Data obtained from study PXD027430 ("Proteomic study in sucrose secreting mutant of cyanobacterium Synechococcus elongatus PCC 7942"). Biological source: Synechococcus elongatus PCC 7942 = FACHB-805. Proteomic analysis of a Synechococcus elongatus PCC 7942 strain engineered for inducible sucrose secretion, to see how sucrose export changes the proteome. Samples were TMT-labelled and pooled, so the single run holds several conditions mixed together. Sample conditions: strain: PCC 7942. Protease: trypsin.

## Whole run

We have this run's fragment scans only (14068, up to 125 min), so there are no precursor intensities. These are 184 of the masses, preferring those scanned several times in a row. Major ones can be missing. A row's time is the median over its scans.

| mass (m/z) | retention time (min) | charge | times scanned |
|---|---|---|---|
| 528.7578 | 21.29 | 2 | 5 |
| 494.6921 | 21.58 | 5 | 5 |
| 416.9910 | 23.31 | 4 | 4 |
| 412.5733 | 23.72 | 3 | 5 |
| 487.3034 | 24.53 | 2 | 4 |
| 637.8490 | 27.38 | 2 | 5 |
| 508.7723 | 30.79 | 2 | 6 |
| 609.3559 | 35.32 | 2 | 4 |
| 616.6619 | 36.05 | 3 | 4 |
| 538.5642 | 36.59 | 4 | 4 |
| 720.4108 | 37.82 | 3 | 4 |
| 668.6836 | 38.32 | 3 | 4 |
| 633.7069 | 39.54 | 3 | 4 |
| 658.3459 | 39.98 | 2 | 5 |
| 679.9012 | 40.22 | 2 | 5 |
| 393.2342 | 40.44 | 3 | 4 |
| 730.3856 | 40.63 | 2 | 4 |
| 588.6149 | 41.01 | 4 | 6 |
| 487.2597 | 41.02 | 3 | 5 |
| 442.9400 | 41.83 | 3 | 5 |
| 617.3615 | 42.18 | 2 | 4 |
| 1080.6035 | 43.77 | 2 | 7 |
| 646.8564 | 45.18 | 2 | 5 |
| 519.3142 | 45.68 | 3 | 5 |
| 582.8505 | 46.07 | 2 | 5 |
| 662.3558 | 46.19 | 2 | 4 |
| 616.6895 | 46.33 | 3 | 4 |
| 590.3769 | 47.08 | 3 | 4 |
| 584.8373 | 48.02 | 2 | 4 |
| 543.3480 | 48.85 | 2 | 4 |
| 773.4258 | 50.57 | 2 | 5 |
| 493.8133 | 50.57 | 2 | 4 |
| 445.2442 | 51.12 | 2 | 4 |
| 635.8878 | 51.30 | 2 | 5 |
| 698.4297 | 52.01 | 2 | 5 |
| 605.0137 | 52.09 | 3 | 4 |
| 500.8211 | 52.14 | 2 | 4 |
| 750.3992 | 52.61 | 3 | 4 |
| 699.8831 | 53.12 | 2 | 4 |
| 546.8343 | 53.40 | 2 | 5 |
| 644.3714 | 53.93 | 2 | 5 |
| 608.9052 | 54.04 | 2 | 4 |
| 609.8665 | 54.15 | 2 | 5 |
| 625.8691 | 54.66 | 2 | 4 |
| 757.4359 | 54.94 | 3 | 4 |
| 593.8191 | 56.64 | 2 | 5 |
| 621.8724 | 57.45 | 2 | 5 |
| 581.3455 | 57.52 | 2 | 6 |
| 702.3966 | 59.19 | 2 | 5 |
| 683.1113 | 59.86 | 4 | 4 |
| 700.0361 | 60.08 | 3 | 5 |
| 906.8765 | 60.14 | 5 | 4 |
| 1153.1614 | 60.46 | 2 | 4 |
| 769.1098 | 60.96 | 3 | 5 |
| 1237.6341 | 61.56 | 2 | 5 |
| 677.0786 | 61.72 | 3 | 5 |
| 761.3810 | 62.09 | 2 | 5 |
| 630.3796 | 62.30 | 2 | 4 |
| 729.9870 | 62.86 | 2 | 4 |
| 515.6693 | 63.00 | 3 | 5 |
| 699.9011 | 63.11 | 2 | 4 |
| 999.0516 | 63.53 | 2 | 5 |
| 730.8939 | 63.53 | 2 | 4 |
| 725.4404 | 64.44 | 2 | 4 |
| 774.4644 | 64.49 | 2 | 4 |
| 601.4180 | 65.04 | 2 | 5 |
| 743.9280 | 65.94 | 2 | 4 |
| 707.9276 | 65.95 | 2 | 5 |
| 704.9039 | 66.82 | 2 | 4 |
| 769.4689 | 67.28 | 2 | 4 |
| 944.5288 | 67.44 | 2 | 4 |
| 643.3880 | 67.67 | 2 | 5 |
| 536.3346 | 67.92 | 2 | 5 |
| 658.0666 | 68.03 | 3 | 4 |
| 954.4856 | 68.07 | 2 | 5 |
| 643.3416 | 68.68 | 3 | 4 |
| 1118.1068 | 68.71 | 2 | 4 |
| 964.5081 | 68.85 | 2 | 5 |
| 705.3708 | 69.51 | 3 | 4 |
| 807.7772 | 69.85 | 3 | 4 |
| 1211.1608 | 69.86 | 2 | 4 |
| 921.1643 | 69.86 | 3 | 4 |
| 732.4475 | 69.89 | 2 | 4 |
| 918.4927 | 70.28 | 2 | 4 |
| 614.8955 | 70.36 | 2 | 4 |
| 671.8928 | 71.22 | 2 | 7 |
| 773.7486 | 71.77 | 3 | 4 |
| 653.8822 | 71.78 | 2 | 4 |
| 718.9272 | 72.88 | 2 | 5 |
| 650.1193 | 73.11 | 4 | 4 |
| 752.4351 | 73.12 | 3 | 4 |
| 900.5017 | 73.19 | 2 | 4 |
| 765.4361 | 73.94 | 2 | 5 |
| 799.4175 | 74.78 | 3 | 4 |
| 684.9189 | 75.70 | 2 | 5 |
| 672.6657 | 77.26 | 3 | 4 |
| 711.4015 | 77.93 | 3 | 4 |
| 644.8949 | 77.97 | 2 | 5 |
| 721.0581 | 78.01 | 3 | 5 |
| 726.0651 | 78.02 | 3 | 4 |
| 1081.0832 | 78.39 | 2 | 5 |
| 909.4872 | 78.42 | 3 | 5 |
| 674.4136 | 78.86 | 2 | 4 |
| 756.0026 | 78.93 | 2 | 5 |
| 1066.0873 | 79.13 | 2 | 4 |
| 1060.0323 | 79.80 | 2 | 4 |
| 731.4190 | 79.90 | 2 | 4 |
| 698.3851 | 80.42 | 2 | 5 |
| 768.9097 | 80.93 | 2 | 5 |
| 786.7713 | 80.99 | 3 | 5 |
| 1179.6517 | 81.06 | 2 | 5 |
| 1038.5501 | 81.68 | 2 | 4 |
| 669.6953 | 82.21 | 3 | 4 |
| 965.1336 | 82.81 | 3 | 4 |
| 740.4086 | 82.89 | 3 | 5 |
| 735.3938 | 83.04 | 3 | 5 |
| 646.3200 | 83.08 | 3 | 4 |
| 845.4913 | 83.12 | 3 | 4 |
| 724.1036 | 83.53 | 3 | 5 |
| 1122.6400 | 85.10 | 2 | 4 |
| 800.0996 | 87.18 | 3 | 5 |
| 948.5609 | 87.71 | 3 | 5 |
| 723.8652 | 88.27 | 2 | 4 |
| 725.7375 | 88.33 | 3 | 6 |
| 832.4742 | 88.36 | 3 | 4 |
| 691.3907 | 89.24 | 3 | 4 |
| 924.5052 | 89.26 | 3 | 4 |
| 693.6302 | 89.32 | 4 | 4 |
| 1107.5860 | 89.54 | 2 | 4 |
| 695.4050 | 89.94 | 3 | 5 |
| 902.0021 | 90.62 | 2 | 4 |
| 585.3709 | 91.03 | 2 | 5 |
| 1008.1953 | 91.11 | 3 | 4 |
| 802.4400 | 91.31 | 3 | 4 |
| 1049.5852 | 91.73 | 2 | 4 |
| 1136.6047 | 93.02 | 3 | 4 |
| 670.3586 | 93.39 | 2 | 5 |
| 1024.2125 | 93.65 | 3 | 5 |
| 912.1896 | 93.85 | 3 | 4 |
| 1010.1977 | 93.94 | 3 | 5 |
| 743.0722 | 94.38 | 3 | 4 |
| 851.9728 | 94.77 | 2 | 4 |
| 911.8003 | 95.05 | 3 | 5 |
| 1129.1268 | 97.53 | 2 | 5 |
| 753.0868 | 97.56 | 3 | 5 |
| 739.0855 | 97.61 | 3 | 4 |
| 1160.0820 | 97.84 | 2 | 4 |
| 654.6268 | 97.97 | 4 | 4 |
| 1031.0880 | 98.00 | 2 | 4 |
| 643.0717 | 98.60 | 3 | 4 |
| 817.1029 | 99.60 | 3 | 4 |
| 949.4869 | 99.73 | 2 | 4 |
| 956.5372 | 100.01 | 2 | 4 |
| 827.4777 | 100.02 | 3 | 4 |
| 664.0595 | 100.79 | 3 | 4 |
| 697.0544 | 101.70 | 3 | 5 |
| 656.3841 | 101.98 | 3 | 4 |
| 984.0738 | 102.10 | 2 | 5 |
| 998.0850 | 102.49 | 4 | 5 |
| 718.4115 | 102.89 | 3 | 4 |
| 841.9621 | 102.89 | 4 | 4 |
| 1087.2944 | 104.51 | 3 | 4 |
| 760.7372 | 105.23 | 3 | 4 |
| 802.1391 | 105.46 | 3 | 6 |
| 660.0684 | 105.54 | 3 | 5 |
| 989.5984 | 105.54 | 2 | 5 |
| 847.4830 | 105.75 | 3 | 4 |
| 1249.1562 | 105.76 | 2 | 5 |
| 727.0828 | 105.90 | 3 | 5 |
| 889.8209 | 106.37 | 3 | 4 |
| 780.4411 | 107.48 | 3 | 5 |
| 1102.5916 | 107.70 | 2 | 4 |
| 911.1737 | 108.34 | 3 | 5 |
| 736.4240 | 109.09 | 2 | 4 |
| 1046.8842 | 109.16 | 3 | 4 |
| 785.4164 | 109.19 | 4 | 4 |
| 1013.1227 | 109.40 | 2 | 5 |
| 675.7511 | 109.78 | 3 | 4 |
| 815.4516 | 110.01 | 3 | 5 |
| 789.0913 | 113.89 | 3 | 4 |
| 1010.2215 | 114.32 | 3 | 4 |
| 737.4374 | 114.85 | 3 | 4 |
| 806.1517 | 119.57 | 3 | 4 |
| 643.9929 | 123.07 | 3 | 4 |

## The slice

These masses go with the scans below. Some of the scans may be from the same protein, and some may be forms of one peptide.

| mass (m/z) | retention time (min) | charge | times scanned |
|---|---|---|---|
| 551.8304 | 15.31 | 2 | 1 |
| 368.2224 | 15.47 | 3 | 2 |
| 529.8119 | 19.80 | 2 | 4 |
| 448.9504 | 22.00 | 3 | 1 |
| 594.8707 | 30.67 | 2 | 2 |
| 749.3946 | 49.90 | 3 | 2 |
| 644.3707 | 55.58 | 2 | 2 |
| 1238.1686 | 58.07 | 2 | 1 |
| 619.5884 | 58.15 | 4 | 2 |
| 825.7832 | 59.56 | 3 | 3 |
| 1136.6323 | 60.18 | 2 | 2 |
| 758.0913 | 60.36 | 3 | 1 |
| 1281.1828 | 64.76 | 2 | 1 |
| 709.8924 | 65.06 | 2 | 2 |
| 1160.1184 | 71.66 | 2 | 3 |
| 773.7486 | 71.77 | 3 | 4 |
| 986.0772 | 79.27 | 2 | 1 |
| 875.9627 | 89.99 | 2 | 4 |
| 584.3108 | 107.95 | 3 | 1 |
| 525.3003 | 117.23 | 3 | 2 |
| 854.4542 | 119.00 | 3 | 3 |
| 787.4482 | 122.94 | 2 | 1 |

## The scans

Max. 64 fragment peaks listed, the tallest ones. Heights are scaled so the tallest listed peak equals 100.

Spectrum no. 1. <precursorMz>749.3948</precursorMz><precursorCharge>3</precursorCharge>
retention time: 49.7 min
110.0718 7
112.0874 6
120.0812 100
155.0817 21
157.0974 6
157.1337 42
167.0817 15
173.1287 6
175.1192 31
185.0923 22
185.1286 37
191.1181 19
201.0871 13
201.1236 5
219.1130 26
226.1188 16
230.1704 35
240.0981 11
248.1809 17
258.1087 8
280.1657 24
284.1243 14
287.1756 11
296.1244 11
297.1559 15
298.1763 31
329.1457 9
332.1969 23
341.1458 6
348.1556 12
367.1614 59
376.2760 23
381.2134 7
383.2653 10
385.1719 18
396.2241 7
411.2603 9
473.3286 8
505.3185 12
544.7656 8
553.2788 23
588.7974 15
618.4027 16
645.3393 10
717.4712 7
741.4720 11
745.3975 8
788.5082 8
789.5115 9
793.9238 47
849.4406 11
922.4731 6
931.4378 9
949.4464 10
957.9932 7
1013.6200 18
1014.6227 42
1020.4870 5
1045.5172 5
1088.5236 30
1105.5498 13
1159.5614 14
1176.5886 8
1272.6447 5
Top hit: ALFAEQPSLIAPGGNAYTNRR [high]
Peak labels:
- y1, 175.1192
- y10, 1105.5498
- y10^2, 553.2788
- y11, 1176.5886
- y11^2, 588.7974
- y12^2, 645.3393
- y14^2, 745.3975
- y15^2, 793.9238
- y17^2, 922.4731
- y18^2, 957.9932
- b2, 185.1286
- b3, 332.1969
- y10-NH3, 1088.5236
- y10-NH3^2, 544.7656
- y11-NH3, 1159.5614
- y12-NH3, 1272.6447
- y16-NH3^2, 849.4406
- a2, 157.1337
- int(APG), 226.1188
- int(PSL-H2O), 280.1657
- int(PSL), 298.1763
- int(AEQ), 329.1457
- int(FAE), 348.1556
- int(PSLI), 411.2603
- R-NH3 immonium, 112.0874
- F immonium, 120.0812

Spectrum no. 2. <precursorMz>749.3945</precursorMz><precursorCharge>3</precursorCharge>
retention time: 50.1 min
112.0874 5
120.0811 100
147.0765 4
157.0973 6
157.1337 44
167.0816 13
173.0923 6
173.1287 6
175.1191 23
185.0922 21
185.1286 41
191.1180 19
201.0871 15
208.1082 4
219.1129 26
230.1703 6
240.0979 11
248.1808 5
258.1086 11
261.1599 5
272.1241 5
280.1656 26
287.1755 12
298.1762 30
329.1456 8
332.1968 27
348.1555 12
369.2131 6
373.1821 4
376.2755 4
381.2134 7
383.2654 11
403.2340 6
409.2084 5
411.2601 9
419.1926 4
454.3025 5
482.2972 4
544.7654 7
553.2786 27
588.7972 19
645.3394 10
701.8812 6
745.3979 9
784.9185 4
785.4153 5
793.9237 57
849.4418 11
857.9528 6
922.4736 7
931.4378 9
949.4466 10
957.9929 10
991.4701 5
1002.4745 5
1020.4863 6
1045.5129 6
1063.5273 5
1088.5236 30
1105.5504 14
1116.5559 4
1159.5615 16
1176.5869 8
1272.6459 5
Same precursor as scan 1 and at about the same time. Recurring here: scan 1's y10^2, y11, y11^2, y12^2, y14^2, y15^2, y17^2 and y18^2.
Top hit: ALFAEQPSLIAPGGNAYTNRR [very high]
Peak labels:
- y1, 175.1191
- y10, 1105.5504
- y10^2, 553.2786
- y11, 1176.5869
- y11^2, 588.7972
- y12^2, 645.3394
- y13^2, 701.8812
- y14^2, 745.3979
- y15^2, 793.9237
- y16^2, 857.9528
- y17^2, 922.4736
- y18^2, 957.9929
- b2, 185.1286
- b3, 332.1968
- b4, 403.2340
- y9-NH3, 991.4701
- y10-NH3, 1088.5236
- y10-NH3^2, 544.7654
- y11-NH3, 1159.5615
- y12-NH3, 1272.6459
- y15-H2O^2, 784.9185
- y15-NH3^2, 785.4153
- y16-NH3^2, 849.4418
- a2, 157.1337
- int(PS-CO), 157.0973
- int(PS-H2O), 167.0816
- int(AE-CO), 173.0923
- int(PS), 185.0922
- int(FA-CO), 191.1180
- int(AE), 201.0871
- int(FA), 219.1129
- int(EQ-H2O), 240.0979
- int(EQ), 258.1086
- int(LF), 261.1599
- int(PSL-H2O), 280.1656
- int(PSL), 298.1762
- int(AEQ), 329.1456
- int(FAE), 348.1555
- int(PSLI), 411.2601
- int(PSLIA), 482.2972
- R-NH3 immonium, 112.0874
- F immonium, 120.0811

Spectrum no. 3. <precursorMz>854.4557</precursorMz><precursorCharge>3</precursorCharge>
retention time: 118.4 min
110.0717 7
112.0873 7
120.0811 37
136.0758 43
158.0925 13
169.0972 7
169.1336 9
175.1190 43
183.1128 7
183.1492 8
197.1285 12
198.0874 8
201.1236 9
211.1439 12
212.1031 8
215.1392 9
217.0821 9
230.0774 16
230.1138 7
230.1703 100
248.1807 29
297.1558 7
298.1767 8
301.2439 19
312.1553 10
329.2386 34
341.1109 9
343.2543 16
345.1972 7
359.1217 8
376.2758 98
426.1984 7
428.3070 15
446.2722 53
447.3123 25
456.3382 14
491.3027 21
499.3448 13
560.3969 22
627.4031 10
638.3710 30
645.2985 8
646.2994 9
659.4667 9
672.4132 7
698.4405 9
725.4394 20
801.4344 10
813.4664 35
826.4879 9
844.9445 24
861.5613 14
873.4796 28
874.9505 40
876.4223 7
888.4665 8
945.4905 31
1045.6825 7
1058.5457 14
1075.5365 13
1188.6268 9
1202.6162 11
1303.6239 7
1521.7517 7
Top hit: [+229.1629]-VVAQADARGEFLSDAQLDALSR [very high]
Peak labels:
- y1, 175.1190
- y4, 446.2722
- y8, 873.4796
- y10, 1075.5365
- y11, 1188.6268
- y14, 1521.7517
- y16^2, 874.9505
- b1, 329.2386
- b2, 428.3070
- b3, 499.3448
- b4, 627.4031
- b5, 698.4405
- b6, 813.4664
- b14^2, 844.9445
- b18^2, 1058.5457
- y1-NH3, 158.0925
- a1, 301.2439
- R-NH3 immonium, 112.0873
- F immonium, 120.0811
- intact tag, 230.1703

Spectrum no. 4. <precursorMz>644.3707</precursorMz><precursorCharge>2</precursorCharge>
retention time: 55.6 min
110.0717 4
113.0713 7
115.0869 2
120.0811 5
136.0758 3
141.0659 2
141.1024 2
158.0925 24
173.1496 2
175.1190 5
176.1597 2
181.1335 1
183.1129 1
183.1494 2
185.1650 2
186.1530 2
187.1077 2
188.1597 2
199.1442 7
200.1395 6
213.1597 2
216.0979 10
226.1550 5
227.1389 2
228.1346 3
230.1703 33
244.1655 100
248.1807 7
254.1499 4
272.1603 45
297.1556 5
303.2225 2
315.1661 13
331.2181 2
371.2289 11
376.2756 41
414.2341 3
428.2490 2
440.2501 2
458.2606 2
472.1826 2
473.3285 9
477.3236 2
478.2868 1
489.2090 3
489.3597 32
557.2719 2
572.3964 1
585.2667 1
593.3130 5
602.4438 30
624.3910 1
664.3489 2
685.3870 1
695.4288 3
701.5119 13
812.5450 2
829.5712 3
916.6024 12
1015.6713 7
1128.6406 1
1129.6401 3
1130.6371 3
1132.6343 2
Top hit: [+229.1629]-TFDAFTK[+229.1629] [high]
Peak labels:
- y1, 376.2756
- y2, 477.3236
- y3, 624.3910
- y4, 695.4288
- b1, 331.2181
- b2, 478.2868
- b3, 593.3130
- b4, 664.3489
- a1, 303.2225
- F immonium, 120.0811
- intact tag, 230.1703

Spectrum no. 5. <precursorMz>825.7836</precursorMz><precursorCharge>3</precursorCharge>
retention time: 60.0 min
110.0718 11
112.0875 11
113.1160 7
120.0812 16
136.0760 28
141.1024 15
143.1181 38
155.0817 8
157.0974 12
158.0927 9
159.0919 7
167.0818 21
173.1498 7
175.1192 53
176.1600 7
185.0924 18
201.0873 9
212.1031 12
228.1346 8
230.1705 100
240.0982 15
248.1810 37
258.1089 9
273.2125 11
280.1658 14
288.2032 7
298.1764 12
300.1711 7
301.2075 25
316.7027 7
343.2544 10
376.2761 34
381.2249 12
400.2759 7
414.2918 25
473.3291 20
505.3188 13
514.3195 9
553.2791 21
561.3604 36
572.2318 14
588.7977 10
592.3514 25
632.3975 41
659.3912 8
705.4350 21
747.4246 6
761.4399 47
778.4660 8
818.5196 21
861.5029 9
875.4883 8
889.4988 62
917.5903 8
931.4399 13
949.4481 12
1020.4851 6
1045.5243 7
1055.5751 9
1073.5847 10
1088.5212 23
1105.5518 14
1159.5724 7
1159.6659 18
Relative to scan 1, this peptide measures about 229.17 Da heavier. The peaks in common include scan 1's y1, y10, y10^2 and y11^2. Shifted by that mass: scan 1's b2 to 414.2918, b3 to 561.3604.
Top hit: [+229.1629]-ALFAEQPSLIAPGGNAYTNRR [very high]
Peak labels:
- y1, 175.1192
- y10, 1105.5518
- y10^2, 553.2791
- y11^2, 588.7977
- b1, 301.2075
- b2, 414.2918
- b3, 561.3604
- b4, 632.3975
- b5, 761.4399
- b6, 889.4988
- b8, 1073.5847
- y1-NH3, 158.0927
- y10-NH3, 1088.5212
- b8-H2O, 1055.5751
- a1, 273.2125
- a6, 861.5029
- int(PGG), 212.1031
- int(PSL-H2O), 280.1658
- int(PSL), 298.1764
- R-NH3 immonium, 112.0875
- F immonium, 120.0812
- Y immonium, 136.0760
- intact tag, 230.1705

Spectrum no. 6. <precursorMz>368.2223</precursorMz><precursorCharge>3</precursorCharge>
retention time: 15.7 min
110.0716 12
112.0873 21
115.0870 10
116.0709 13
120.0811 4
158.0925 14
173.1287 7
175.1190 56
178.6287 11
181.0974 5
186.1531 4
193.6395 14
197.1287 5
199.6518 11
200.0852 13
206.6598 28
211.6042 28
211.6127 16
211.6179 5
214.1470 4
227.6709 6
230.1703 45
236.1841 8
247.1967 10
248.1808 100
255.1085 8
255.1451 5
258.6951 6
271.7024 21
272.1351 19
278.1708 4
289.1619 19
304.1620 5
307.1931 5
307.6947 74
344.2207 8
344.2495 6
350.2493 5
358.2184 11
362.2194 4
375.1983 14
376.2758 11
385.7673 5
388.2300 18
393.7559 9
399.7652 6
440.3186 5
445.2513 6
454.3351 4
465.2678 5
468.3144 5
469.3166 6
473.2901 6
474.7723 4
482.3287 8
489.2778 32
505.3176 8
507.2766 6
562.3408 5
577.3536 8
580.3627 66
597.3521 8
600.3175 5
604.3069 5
Top hit: [+229.1629]-RIDTVNR [very high]
Peak labels:
- y1, 175.1190
- y2, 289.1619
- y3, 388.2300
- y4, 489.2778
- y5, 604.3069
- b1^2, 193.6395
- b3^2, 307.6947
- b4^2, 358.2184
- y1-NH3, 158.0925
- y2-NH3, 272.1351
- b2-NH3, 482.3287
- b3-NH3, 597.3521
- precursor-H2O^3, 362.2194
- R-NH3 immonium, 112.0873
- intact tag, 230.1703

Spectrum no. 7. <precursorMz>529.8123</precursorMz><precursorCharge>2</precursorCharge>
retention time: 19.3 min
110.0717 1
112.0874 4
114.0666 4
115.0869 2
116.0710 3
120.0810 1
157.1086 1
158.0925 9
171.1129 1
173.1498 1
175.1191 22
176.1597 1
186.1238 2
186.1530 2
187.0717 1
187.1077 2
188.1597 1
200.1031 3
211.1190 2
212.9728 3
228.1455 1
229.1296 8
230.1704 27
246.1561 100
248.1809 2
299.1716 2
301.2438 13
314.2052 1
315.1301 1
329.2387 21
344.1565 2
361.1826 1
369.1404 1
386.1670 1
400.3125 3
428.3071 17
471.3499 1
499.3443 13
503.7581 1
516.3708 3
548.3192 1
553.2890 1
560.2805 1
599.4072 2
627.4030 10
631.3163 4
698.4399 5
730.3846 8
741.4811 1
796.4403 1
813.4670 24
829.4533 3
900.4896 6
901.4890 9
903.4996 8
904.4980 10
Against scan 3, the neutral mass is about 1502.74 Da lighter. The peaks in common include that scan's b1, b2, b3, b4, b5, b6 and y1.
Top hit: [+229.1629]-VVAQADAR [very high]
Peak labels:
- y1, 175.1191
- y2, 246.1561
- y3, 361.1826
- y5, 560.2805
- y6, 631.3163
- y7, 730.3846
- b1, 329.2387
- b2, 428.3071
- b3, 499.3443
- b4, 627.4030
- b5, 698.4399
- b6, 813.4670
- y1-H2O, 157.1086
- y1-NH3, 158.0925
- y2-H2O, 228.1455
- y2-NH3, 229.1296
- y3-NH3, 344.1565
- b6-NH3, 796.4403
- a1, 301.2438
- a2, 400.3125
- a3, 471.3499
- a4, 599.4072
- int(VA), 171.1129
- int(AD), 187.0717
- int(AQ), 200.1031
- int(VAQ), 299.1716
- int(QAD), 315.1301
- int(AQAD), 386.1670
- R-NH3 immonium, 112.0874
- intact tag, 230.1704

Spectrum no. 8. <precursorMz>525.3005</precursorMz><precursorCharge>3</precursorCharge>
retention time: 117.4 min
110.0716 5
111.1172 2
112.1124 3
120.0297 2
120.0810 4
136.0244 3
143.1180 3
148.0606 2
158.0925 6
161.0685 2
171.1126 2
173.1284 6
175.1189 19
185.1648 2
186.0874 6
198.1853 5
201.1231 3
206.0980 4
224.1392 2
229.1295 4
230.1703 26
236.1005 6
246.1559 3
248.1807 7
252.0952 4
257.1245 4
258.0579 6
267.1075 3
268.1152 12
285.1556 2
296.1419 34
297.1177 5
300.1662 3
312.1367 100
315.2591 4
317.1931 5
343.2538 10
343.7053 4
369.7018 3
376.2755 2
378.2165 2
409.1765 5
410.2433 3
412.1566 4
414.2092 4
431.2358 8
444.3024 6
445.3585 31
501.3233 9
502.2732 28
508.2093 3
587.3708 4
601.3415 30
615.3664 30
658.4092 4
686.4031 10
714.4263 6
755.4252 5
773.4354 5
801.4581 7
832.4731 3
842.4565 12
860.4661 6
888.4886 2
Top hit: [+229.1629]-ITGNASSIVANAAR [very high]
Peak labels:
- y1, 175.1189
- y2, 246.1559
- y3, 317.1931
- y4, 431.2358
- y5, 502.2732
- y6, 601.3415
- y7, 714.4263
- y8, 801.4581
- y9, 888.4886
- b1, 343.2538
- b2, 444.3024
- b3, 501.3233
- b4, 615.3664
- b5, 686.4031
- b6, 773.4354
- b7, 860.4661
- y1-NH3, 158.0925
- y2-NH3, 229.1295
- y3-NH3, 300.1662
- y4-NH3, 414.2092
- b6-H2O, 755.4252
- b7-H2O, 842.4565
- a1, 315.2591
- a4, 587.3708
- a5, 658.4092
- a7, 832.4731
- int(ANA), 257.1245
- int(VAN), 285.1556
- intact tag, 230.1703

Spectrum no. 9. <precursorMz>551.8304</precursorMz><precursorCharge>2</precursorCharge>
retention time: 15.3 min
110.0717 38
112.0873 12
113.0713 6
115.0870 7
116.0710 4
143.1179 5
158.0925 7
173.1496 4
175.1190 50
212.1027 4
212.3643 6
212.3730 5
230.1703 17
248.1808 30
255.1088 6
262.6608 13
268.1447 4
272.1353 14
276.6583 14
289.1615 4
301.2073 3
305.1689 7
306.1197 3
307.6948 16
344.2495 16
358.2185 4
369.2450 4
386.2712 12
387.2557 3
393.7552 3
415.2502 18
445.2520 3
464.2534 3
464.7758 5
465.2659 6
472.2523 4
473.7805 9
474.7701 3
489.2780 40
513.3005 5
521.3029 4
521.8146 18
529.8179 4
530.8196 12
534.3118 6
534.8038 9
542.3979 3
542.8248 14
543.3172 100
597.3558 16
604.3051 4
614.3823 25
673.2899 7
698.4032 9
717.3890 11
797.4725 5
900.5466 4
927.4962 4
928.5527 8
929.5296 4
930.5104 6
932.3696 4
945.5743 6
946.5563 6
The same neutral mass as scan 6, in a different charge state and at about the same time. The peaks in common include scan 6's b4^2, y1, y2, y4 and y5.
Top hit: [+229.1629]-RIDTVNR [very high]
Peak labels:
- y1, 175.1190
- y2, 289.1615
- y4, 489.2780
- y5, 604.3051
- y6, 717.3890
- b1, 386.2712
- b3, 614.3823
- b4^2, 358.2185
- b6^2, 464.7758
- y1-NH3, 158.0925
- y2-NH3, 272.1353
- y4-NH3, 472.2523
- b3-NH3, 597.3558
- b4-NH3, 698.4032
- b5-NH3, 797.4725
- precursor-H2O^2, 542.8248
- precursor-NH3^2, 543.3172
- R-NH3 immonium, 112.0873
- intact tag, 230.1703

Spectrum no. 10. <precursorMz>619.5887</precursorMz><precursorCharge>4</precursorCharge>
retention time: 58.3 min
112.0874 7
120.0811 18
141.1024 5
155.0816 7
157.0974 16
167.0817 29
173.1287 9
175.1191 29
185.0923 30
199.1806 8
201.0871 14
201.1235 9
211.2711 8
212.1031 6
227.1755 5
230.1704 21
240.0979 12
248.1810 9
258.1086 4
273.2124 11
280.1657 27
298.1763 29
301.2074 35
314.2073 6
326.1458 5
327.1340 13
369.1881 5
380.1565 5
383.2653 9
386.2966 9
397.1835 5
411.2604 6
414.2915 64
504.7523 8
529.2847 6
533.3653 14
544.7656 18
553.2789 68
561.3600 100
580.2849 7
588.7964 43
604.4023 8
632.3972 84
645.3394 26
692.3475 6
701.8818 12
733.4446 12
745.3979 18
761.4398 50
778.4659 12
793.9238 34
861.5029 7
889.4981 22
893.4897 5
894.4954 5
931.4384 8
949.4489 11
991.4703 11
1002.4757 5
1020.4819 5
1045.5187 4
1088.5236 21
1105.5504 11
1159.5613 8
Same neutral mass as scan 5, at another charge, but 2 min earlier. Recurring here: that scan's b3, b4, b5, b6, y1, y10, y10^2 and y11^2.
Top hit: [+229.1629]-ALFAEQPSLIAPGGNAYTNRR [very high]
Peak labels:
- y1, 175.1191
- y9^2, 504.7523
- y10, 1105.5504
- y10^2, 553.2789
- y10^3, 369.1881
- y11^2, 588.7964
- y12^2, 645.3394
- y13^2, 701.8818
- y14^2, 745.3979
- y15^2, 793.9238
- b1, 301.2074
- b2, 414.2915
- b3, 561.3600
- b4, 632.3972
- b5, 761.4398
- b6, 889.4981
- y4-NH3, 529.2847
- y5-NH3, 692.3475
- y9-NH3, 991.4703
- y10-NH3, 1088.5236
- y10-NH3^2, 544.7656
- y11-NH3, 1159.5613
- y11-NH3^2, 580.2849
- a1, 273.2124
- a2, 386.2966
- a3, 533.3653
- a4, 604.4023
- a5, 733.4446
- a6, 861.5029
- int(PG), 155.0816
- int(PS-CO), 157.0974
- int(PS-H2O), 167.0817
- int(SL-CO), 173.1287
- int(PS), 185.0923
- int(LI-CO), 199.1806
- int(AE), 201.0871
- int(SL), 201.1235
- int(PGG), 212.1031
- int(LI), 227.1755
- int(EQ-H2O), 240.0979
- int(EQ), 258.1086
- int(PSL-H2O), 280.1657
- int(PSL), 298.1763
- int(SLI), 314.2073
- int(PGGN), 326.1458
- int(PGGNA), 397.1835
- int(PSLI), 411.2604
- R-NH3 immonium, 112.0874
- F immonium, 120.0811
- intact tag, 230.1704

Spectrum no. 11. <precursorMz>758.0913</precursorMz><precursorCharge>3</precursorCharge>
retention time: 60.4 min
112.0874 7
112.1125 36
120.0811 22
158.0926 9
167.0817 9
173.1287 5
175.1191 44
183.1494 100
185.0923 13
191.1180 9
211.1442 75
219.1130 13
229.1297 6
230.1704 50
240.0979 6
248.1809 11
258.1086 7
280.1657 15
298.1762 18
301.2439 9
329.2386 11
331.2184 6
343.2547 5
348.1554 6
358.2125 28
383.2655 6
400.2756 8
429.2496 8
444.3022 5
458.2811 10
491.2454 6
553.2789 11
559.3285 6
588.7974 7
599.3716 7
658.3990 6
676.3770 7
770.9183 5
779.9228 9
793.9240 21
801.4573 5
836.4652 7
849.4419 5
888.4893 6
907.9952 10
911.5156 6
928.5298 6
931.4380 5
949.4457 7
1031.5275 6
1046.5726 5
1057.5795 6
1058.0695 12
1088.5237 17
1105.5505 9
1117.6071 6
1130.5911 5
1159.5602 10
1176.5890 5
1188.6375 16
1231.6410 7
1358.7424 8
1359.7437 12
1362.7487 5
Relative to scan 8, the neutral mass is about 698.37 Da heavier. The peaks in common include that scan's b1, y1, y8 and y9.
Top hit: [+229.1629]-IDTVNRITGNASSIVANAAR [very high]
Peak labels:
- y1, 175.1191
- y8, 801.4573
- y9, 888.4893
- y12, 1130.5911
- y13, 1231.6410
- y18^2, 907.9952
- b1, 343.2547
- b2, 458.2811
- b3, 559.3285
- b4, 658.3990
- b13^2, 779.9228
- b14^2, 836.4652
- y1-NH3, 158.0926
- y2-NH3, 229.1297
- b6-NH3, 911.5156
- b13-H2O^2, 770.9183
- R-NH3 immonium, 112.0874
- intact tag, 230.1704
Apparently also in the isolation window: [+229.1629]-VAAGALESFPVAR, charge 2, m/z 758.94; its peaks: b2 400.2756, b5 599.3716, y6 676.3770, b8 928.5298, y11 1117.6071, y12 1188.6375

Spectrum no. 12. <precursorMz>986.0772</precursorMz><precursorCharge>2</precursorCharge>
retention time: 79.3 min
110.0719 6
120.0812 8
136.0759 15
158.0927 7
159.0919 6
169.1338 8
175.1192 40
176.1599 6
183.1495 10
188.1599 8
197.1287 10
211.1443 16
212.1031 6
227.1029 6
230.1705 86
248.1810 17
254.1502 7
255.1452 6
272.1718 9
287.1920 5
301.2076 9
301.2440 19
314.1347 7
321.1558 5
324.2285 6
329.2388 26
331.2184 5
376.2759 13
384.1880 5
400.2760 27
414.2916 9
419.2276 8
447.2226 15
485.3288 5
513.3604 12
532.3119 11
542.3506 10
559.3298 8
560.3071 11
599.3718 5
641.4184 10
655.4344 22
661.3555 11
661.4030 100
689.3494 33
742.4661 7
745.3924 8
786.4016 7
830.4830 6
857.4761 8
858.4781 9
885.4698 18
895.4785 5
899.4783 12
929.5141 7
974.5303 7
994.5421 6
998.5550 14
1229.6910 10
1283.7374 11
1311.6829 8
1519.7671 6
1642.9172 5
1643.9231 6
Top hit: [+229.1629]-VAIQTPVYALALTPER [high]
Peak labels:
- y1, 175.1192
- y11, 1229.6910
- y15, 1642.9172
- b1, 329.2388
- b2, 400.2760
- b3, 513.3604
- b4, 641.4184
- b5, 742.4661
- y1-NH3, 158.0927
- y3-NH3, 384.1880
- a1, 301.2440
- int(YALA), 419.2276
- Y immonium, 136.0759
- intact tag, 230.1705
- y15 isotope, 1643.9231
Apparently also in the isolation window: [+229.1629]-GC[+57.0215]LEPVIPTDPLIYR, charge 2, m/z 986.54; its peaks: b2 447.2226, b3 560.3071, y5 661.4030, b4 689.3494, b5 786.4016, b6 885.4698, y8 974.5303, b7 998.5550, y11 1283.7374, b10 1311.6829

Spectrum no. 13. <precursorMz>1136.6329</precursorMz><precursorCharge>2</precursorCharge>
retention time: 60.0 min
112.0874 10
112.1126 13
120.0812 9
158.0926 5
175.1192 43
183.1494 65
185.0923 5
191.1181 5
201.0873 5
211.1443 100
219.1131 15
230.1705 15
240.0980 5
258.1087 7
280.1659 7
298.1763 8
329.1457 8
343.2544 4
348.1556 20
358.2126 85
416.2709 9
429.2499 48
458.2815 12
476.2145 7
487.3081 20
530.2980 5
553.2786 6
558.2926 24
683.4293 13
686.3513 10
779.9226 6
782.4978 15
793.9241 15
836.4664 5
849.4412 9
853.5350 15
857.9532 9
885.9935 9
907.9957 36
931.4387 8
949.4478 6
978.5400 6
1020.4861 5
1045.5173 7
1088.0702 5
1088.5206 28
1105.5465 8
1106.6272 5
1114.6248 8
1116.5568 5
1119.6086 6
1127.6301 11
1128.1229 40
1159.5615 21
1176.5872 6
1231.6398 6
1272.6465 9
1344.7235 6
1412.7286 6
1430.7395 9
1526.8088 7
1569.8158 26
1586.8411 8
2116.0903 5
The same neutral mass as scan 11, in a different charge state and at about the same time. The peaks in common include that scan's b1, b2, b13^2, b14^2, y1, y13 and y18^2.
Top hit: [+229.1629]-IDTVNRITGNASSIVANAAR [high]
Peak labels:
- y1, 175.1192
- y13, 1231.6398
- y14, 1344.7235
- y18^2, 907.9957
- b1, 343.2544
- b2, 458.2815
- b13^2, 779.9226
- b14^2, 836.4664
- b15^2, 885.9935
- b17^2, 978.5400
- y1-NH3, 158.0926
- precursor-H2O^2, 1127.6301
- precursor-NH3^2, 1128.1229
- R-NH3 immonium, 112.0874
- intact tag, 230.1705

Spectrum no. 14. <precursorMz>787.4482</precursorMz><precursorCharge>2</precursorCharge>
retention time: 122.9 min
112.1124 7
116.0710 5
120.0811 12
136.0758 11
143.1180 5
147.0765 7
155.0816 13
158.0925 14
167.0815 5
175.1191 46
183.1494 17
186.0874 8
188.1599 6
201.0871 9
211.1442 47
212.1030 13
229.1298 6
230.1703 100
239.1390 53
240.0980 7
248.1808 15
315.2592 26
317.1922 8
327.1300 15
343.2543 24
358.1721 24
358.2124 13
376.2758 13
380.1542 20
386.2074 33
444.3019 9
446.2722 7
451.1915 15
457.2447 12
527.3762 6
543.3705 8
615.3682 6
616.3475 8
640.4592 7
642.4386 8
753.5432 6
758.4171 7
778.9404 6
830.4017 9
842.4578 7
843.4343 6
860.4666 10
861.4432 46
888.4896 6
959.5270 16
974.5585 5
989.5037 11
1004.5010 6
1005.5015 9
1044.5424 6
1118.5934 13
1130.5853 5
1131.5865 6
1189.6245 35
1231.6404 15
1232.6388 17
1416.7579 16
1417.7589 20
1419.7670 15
Same neutral mass as scan 8, in a different charge state, but 6 min later. Recurring here: that scan's b1, b2, b4, b7, y1, y3 and y9.
Top hit: [+229.1629]-ITGNASSIVANAAR [very high]
Peak labels:
- y1, 175.1191
- y3, 317.1922
- y9, 888.4896
- y10, 959.5270
- y12, 1130.5853
- y13, 1231.6404
- b1, 343.2543
- b2, 444.3019
- b4, 615.3682
- b7, 860.4666
- y1-NH3, 158.0925
- y2-NH3, 229.1298
- b7-H2O, 842.4578
- b7-NH3, 843.4343
- a1, 315.2592
- precursor-NH3^2, 778.9404
- intact tag, 230.1703
- y12 isotope, 1131.5865
- y13 isotope, 1232.6388

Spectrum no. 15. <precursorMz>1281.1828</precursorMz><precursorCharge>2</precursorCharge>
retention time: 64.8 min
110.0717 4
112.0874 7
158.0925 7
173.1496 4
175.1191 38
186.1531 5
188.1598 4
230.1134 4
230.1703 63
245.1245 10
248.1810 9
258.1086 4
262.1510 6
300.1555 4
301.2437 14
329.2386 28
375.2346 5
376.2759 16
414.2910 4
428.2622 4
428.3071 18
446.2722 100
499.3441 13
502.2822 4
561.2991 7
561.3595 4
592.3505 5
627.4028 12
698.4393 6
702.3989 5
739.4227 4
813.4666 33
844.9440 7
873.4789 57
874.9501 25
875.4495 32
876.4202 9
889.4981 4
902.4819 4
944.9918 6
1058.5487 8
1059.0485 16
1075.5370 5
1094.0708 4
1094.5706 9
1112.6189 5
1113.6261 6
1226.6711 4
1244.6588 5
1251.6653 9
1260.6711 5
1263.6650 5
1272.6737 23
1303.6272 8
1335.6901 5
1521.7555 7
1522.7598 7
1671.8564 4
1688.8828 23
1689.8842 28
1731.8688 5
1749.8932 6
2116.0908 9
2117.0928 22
The same neutral mass as scan 3, in a different charge state, but 54 min earlier. Shared peaks include that scan's b14^2, b18^2, y1, y4, y8, y10, y14 and y16^2.
Top hit: [+229.1629]-VVAQADARGEFLSDAQLDALSR [very high]
Peak labels:
- y1, 175.1191
- y2, 262.1510
- y3, 375.2346
- y4, 446.2722
- y5, 561.2991
- y8, 873.4789
- y10, 1075.5370
- y12, 1335.6901
- y14, 1521.7555
- y16^2, 874.9501
- b1, 329.2386
- b2, 428.3071
- b3, 499.3441
- b4, 627.4028
- b5, 698.4393
- b6, 813.4666
- b10, 1226.6711
- b14, 1688.8828
- b14^2, 844.9440
- b18, 2116.0908
- b18^2, 1058.5487
- b19^2, 1094.0708
- y1-NH3, 158.0925
- y2-NH3, 245.1245
- y4-H2O, 428.2622
- y16-NH3, 1731.8688
- b14-NH3, 1671.8564
- a1, 301.2437
- precursor-NH3^2, 1272.6737
- int(ADA), 258.1086
- int(LDA), 300.1555
- R-NH3 immonium, 112.0874
- intact tag, 230.1703
- y16^2 isotope, 875.4495
- b18^2 isotope, 1059.0485
- b19^2 isotope, 1094.5706
- y14 isotope, 1522.7598
- b14 isotope, 1689.8842
- b18 isotope, 2117.0928

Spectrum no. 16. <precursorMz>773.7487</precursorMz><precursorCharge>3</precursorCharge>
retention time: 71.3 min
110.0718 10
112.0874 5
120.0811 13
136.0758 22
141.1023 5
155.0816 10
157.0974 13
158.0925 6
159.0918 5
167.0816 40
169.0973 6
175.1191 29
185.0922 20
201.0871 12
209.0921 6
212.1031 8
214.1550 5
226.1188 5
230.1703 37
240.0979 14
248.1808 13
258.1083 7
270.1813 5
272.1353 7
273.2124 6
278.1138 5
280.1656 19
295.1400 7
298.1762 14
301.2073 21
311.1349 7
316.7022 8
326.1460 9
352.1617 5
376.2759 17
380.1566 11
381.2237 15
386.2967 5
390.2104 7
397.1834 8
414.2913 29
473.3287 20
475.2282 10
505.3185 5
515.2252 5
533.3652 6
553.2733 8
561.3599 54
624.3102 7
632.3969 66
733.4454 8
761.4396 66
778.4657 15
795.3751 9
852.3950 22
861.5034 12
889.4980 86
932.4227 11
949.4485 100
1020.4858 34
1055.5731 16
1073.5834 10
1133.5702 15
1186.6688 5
Compared with scan 10, the neutral mass is about 156.10 Da lighter. Shared peaks include scan 10's b1, b2, b3, b4, b5, b6 and y1. Moved by the same mass, divided by the ion's charge: scan 10's y10 to 949.4485 (y9 here), y10^2 to 475.2282 (y9^2 here).
Top hit: [+229.1629]-ALFAEQPSLIAPGGNAYTNR [very high]
Peak labels:
- y1, 175.1191
- y3, 390.2104
- y4, 553.2733
- y5, 624.3102
- y7, 795.3751
- y8, 852.3950
- y9, 949.4485
- y9^2, 475.2282
- y10, 1020.4858
- y11, 1133.5702
- b1, 301.2073
- b2, 414.2913
- b3, 561.3599
- b4, 632.3969
- b5, 761.4396
- b6, 889.4980
- b8, 1073.5834
- b9, 1186.6688
- y1-NH3, 158.0925
- y2-NH3, 272.1353
- y9-NH3, 932.4227
- b8-H2O, 1055.5731
- a1, 273.2124
- a2, 386.2967
- a3, 533.3652
- a5, 733.4454
- a6, 861.5034
- int(AP-CO), 141.1023
- int(PG), 155.0816
- int(PS-CO), 157.0974
- int(PS-H2O), 167.0816
- int(AP), 169.0973
- int(PS), 185.0922
- int(AE), 201.0871
- int(PGG), 212.1031
- int(QP), 226.1188
- int(EQ-H2O), 240.0979
- int(EQ), 258.1083
- int(PSL-H2O), 280.1656
- int(PSL), 298.1762
- int(PGGN), 326.1460
- int(PGGNA), 397.1834
- R-NH3 immonium, 112.0874
- F immonium, 120.0811
- Y immonium, 136.0758
- intact tag, 230.1703

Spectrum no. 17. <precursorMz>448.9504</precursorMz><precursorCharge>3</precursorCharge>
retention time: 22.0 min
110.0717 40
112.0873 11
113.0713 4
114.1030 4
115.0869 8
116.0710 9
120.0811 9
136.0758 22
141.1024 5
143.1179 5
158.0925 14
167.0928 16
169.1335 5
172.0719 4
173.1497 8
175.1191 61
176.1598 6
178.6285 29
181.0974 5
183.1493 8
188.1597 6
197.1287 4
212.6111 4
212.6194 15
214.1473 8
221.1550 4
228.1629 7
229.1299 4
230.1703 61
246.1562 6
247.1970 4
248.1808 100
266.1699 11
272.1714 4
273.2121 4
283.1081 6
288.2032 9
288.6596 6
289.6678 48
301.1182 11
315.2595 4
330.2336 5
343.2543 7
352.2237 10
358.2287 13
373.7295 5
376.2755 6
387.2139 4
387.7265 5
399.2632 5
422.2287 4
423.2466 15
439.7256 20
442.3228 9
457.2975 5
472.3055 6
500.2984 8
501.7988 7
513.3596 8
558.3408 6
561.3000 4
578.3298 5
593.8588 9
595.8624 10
Top hit: [+229.1629]-LVAEGNK[+229.1629]R [very high]
Peak labels:
- y1, 175.1191
- y4^2, 352.2237
- y7^2, 501.7988
- b1, 343.2543
- b2, 442.3228
- b3, 513.3596
- y1-NH3, 158.0925
- a1, 315.2595
- R-NH3 immonium, 112.0873
- intact tag, 230.1703

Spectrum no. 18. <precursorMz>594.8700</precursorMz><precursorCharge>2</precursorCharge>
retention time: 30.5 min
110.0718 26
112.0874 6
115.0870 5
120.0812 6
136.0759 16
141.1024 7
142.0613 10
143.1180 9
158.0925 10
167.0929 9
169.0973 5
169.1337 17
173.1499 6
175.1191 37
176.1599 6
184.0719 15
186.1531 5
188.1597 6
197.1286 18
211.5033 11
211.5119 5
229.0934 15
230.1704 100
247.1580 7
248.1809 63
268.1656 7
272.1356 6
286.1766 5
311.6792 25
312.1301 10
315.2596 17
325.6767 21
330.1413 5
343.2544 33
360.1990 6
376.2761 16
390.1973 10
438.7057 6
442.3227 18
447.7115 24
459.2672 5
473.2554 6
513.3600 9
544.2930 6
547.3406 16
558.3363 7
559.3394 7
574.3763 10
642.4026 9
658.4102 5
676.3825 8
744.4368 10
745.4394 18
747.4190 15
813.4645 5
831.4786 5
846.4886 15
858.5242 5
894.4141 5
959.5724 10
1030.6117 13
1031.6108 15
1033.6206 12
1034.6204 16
Relative to scan 17, this peptide measures about 156.10 Da lighter. Recurring here: scan 17's b1, b2 and b3.
Top hit: [+229.1629]-LVAEGNK[+229.1629] [very high]
Peak labels:
- y1, 376.2761
- y3, 547.3406
- y4, 676.3825
- y5, 747.4190
- y6, 846.4886
- b1, 343.2544
- b2, 442.3227
- b3, 513.3600
- b4, 642.4026
- b6, 813.4645
- a1, 315.2596
- intact tag, 230.1704

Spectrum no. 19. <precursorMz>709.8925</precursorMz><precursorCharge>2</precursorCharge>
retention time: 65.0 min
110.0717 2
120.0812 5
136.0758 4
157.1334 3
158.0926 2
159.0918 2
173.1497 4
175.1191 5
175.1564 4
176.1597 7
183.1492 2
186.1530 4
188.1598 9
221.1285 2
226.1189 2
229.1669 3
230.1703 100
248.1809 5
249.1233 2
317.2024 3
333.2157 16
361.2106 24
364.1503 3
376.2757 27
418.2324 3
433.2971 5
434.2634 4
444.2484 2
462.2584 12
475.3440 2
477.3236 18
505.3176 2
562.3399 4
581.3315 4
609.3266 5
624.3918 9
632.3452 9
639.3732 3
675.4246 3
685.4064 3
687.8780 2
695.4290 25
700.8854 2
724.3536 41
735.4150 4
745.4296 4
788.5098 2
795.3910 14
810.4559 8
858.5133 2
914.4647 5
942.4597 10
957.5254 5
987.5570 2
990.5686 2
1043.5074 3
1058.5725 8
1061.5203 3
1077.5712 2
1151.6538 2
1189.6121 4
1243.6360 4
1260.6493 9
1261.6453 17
Relative to scan 4, the neutral mass is about 131.04 Da heavier. Recurring here: scan 4's y1, y2, y3 and y4. Moved by the same mass: that scan's b1 to 462.2584 (b2 here), b2 to 609.3266 (b3 here), b3 to 724.3536 (b4 here), b4 to 795.3910 (b5 here).
Top hit: [+229.1629]-MTFDAFTK[+229.1629] [very high]
Peak labels:
- y1, 376.2757
- y2, 477.3236
- y3, 624.3918
- y4, 695.4290
- y5, 810.4559
- y6, 957.5254
- y7, 1058.5725
- b1, 361.2106
- b2, 462.2584
- b3, 609.3266
- b4, 724.3536
- b5, 795.3910
- b6, 942.4597
- b7, 1043.5074
- b2-H2O, 444.2484
- a1, 333.2157
- a2, 434.2634
- a3, 581.3315
- a6, 914.4647
- precursor-H2O^2, 700.8854
- int(TF-CO), 221.1285
- int(TF), 249.1233
- int(TFD), 364.1503
- F immonium, 120.0812
- intact tag, 230.1703
Apparently also in the isolation window: [+229.1629]-SLSDIIEGK[+229.1629], charge 2, m/z 710.43; its peaks: y2 433.2971, y3 562.3399, b4 632.3452, y4 675.4246, b5 745.4296, y5 788.5098, b6 858.5133, b7 987.5570, y7 990.5686

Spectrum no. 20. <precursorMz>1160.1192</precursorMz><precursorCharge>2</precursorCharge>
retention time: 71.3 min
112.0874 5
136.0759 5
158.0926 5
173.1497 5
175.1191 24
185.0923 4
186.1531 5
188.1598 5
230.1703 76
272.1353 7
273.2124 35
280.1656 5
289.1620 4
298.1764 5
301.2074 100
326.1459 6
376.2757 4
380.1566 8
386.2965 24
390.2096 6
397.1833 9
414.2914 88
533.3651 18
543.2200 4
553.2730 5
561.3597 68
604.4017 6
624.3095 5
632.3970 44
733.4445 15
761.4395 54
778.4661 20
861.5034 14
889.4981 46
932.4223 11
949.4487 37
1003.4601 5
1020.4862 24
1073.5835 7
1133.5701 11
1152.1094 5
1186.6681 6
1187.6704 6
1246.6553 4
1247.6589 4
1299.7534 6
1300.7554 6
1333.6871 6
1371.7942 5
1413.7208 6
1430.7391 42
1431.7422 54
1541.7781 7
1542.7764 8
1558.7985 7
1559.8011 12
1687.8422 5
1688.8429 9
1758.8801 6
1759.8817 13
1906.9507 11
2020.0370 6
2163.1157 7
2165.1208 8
Same neutral mass as scan 16, in a different charge state and at about the same time. Shared peaks include that scan's b9, y1, y3, y4, y5, y9, y10 and y11.
Top hit: [+229.1629]-ALFAEQPSLIAPGGNAYTNR [very high]
Peak labels:
- y1, 175.1191
- y2, 289.1620
- y3, 390.2096
- y4, 553.2730
- y5, 624.3095
- y9, 949.4487
- y10, 1020.4862
- y11, 1133.5701
- y12, 1246.6553
- y13, 1333.6871
- y14, 1430.7391
- y15, 1558.7985
- y16, 1687.8422
- y17, 1758.8801
- b1, 301.2074
- b2, 414.2914
- b3, 561.3597
- b4, 632.3970
- b5, 761.4395
- b6, 889.4981
- b8, 1073.5835
- b9, 1186.6681
- b10, 1299.7534
- y1-NH3, 158.0926
- y2-NH3, 272.1353
- y9-NH3, 932.4223
- y10-NH3, 1003.4601
- y14-NH3, 1413.7208
- y15-NH3, 1541.7781
- a1, 273.2124
- a2, 386.2965
- a3, 533.3651
- a4, 604.4017
- a5, 733.4445
- a6, 861.5034
- int(PS), 185.0923
- int(PSL-H2O), 280.1656
- int(PSL), 298.1764
- int(PGGN), 326.1459
- int(PGGNA), 397.1833
- R-NH3 immonium, 112.0874
- Y immonium, 136.0759
- intact tag, 230.1703
- b9 isotope, 1187.6704
- y12 isotope, 1247.6589
- b10 isotope, 1300.7554
- y14 isotope, 1431.7422
- y15-NH3 isotope, 1542.7764
- y15 isotope, 1559.8011
- y16 isotope, 1688.8429
- y17 isotope, 1759.8817

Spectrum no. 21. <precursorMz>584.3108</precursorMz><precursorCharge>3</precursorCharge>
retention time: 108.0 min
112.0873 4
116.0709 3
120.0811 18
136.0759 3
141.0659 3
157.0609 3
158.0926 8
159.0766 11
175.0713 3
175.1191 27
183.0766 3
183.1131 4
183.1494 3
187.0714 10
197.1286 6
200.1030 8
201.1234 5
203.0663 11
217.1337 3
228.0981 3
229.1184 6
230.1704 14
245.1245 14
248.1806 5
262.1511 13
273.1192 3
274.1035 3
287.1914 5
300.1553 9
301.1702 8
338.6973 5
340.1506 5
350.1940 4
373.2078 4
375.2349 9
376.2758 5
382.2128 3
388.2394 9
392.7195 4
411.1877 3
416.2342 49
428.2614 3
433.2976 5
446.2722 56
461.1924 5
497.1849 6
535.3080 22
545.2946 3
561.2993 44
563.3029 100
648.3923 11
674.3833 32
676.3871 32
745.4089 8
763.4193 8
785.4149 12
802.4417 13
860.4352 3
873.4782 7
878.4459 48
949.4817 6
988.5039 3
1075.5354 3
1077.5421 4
Against scan 3, this peptide measures about 810.43 Da lighter. Shared peaks include scan 3's y1, y4, y8 and y10.
Top hit: [+229.1629]-GEFLSDAQLDALSR [very high]
Peak labels:
- y1, 175.1191
- y2, 262.1511
- y3, 375.2349
- y4, 446.2722
- y5, 561.2993
- y6, 674.3833
- y7, 802.4417
- y8, 873.4782
- y9, 988.5039
- y10, 1075.5354
- b1, 287.1914
- b2, 416.2342
- b3, 563.3029
- b4, 676.3871
- b5, 763.4193
- b6, 878.4459
- b7, 949.4817
- b8, 1077.5421
- y1-NH3, 158.0926
- y2-NH3, 245.1245
- y4-H2O, 428.2614
- y7-NH3, 785.4149
- y7-H2O^2, 392.7195
- b3-H2O, 545.2946
- b5-H2O, 745.4089
- b6-H2O, 860.4352
- a2, 388.2394
- a3, 535.3080
- a4, 648.3923
- int(DA-CO), 159.0766
- int(SD-CO), 175.0713
- int(LS-H2O), 183.1131
- int(DA), 187.0714
- int(AQ), 200.1030
- int(LS), 201.1234
- int(SD), 203.0663
- int(LD), 229.1184
- int(SDA), 274.1035
- int(LDA), 300.1553
- R-NH3 immonium, 112.0873
- F immonium, 120.0811
- intact tag, 230.1704

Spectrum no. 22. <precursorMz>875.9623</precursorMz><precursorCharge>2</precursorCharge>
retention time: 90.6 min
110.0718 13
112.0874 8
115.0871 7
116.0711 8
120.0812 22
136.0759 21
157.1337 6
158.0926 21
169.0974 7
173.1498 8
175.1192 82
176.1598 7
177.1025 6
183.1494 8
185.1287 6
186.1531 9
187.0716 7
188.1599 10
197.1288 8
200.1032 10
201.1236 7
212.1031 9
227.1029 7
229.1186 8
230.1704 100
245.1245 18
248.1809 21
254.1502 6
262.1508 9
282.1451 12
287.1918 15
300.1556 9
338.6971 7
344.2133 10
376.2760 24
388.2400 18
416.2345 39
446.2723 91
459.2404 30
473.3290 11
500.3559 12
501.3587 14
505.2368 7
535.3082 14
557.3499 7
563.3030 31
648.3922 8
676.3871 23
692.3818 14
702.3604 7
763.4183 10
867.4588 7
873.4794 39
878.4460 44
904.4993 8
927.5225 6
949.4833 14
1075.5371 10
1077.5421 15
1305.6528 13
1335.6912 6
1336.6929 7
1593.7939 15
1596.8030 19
Same neutral mass as scan 21, at another charge, but 17 min earlier. Shared peaks include scan 21's b6, b7, b8, y1, y2, y4, y8 and y10.
Top hit: [+229.1629]-GEFLSDAQLDALSR [very high]
Peak labels:
- y1, 175.1192
- y2, 262.1508
- y4, 446.2723
- y8, 873.4794
- y10, 1075.5371
- y12, 1335.6912
- b1, 287.1918
- b2, 416.2345
- b3, 563.3030
- b4, 676.3871
- b5, 763.4183
- b6, 878.4460
- b7, 949.4833
- b8, 1077.5421
- b10, 1305.6528
- y1-NH3, 158.0926
- y2-NH3, 245.1245
- a2, 388.2400
- a3, 535.3082
- a4, 648.3922
- int(AL-CO), 157.1337
- int(AL), 185.1287
- int(DA), 187.0716
- int(AQ), 200.1032
- int(LS), 201.1236
- int(LD), 229.1186
- int(LDA), 300.1556
- R-NH3 immonium, 112.0874
- F immonium, 120.0812
- intact tag, 230.1704
- y12 isotope, 1336.6929

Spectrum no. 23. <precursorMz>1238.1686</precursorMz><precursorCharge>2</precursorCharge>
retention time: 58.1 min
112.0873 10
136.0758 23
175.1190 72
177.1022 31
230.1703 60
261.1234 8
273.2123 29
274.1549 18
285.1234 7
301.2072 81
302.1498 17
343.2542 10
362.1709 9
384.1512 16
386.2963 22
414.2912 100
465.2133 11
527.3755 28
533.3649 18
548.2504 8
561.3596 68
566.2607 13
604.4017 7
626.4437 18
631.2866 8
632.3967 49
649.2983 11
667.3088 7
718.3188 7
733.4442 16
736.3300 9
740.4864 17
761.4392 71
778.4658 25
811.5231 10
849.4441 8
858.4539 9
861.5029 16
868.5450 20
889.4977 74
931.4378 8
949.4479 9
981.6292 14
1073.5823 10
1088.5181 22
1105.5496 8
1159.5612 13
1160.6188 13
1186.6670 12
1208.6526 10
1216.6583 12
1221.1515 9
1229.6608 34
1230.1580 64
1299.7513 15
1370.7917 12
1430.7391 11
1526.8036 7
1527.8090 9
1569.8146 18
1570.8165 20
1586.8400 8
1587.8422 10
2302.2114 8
Same neutral mass as scan 10, at another charge and at about the same time. The peaks in common include scan 10's b1, b2, b3, b4, b5, b6, y1 and y10.
Top hit: [+229.1629]-ALFAEQPSLIAPGGNAYTNRR [very high]
Peak labels:
- y1, 175.1190
- y10, 1105.5496
- y15, 1586.8400
- b1, 301.2072
- b2, 414.2912
- b3, 561.3596
- b4, 632.3967
- b5, 761.4392
- b6, 889.4977
- b8, 1073.5823
- b9, 1186.6670
- b10, 1299.7513
- b11, 1370.7917
- y10-NH3, 1088.5181
- y11-NH3, 1159.5612
- y15-NH3, 1569.8146
- y16-NH3^2, 849.4441
- a1, 273.2123
- a2, 386.2963
- a3, 533.3649
- a4, 604.4017
- a5, 733.4442
- a6, 861.5029
- precursor-NH3^2, 1229.6608
- R-NH3 immonium, 112.0873
- Y immonium, 136.0758
- intact tag, 230.1703
- precursor-NH3^2 isotope, 1230.1580
- y15-NH3 isotope, 1570.8165
- y15 isotope, 1587.8422

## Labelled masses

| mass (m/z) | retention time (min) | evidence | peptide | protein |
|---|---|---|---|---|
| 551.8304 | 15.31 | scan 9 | [+229.1629]-RIDTVNR | cpcB1 (or a close relative) |
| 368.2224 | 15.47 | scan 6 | [+229.1629]-RIDTVNR | cpcB1 (or a close relative) |
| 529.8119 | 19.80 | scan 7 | [+229.1629]-VVAQADAR | cpcB1 (or a close relative) |
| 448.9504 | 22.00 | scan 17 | [+229.1629]-LVAEGNK[+229.1629]R | cpcB1 (or a close relative) |
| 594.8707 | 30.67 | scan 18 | [+229.1629]-LVAEGNK[+229.1629] | cpcB1 (or a close relative) |
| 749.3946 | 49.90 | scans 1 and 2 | ALFAEQPSLIAPGGNAYTNRR | cpcB1 |
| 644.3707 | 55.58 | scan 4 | [+229.1629]-TFDAFTK[+229.1629] | cpcB1 (or a close relative) |
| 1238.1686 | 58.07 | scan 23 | [+229.1629]-ALFAEQPSLIAPGGNAYTNRR | cpcB1 |
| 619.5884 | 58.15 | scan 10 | [+229.1629]-ALFAEQPSLIAPGGNAYTNRR | cpcB1 |
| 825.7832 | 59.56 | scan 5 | [+229.1629]-ALFAEQPSLIAPGGNAYTNRR | cpcB1 |
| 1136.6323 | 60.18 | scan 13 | [+229.1629]-IDTVNRITGNASSIVANAAR | cpcB1 (or a close relative) |
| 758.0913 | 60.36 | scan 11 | [+229.1629]-IDTVNRITGNASSIVANAAR | cpcB1 (or a close relative) |
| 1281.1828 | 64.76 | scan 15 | [+229.1629]-VVAQADARGEFLSDAQLDALSR | cpcB1 (or a close relative) |
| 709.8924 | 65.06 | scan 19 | [+229.1629]-MTFDAFTK[+229.1629] | cpcB1 (or a close relative) |
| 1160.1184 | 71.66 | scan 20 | [+229.1629]-ALFAEQPSLIAPGGNAYTNR | cpcB1 |
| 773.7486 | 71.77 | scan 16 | [+229.1629]-ALFAEQPSLIAPGGNAYTNR | cpcB1 |
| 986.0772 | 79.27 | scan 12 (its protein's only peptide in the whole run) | [+229.1629]-VAIQTPVYALALTPER | Elongation factor EF-G (Q31LF7) (rests on one peptide) |
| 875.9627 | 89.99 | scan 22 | [+229.1629]-GEFLSDAQLDALSR | cpcB1 (or a close relative) |
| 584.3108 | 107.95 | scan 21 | [+229.1629]-GEFLSDAQLDALSR | cpcB1 (or a close relative) |
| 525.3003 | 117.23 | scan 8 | [+229.1629]-ITGNASSIVANAAR | cpcB1 (or a close relative) |
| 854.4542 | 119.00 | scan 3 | [+229.1629]-VVAQADARGEFLSDAQLDALSR | cpcB1 (or a close relative) |
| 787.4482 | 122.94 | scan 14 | [+229.1629]-ITGNASSIVANAAR | cpcB1 (or a close relative) |

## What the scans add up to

- Scans 1, 2, 3, 4, 5, 6, 7, 8, 9, 10, 11, 13, 14, 15, 16, 17, 18, 19, 20, 21, 22 and 23: 12 peptides of C-phycocyanin beta subunit (cpcB1, P06539). These scans cover residues 1-79 of its 173 residues. 10 of the peptides could also come from a close relative.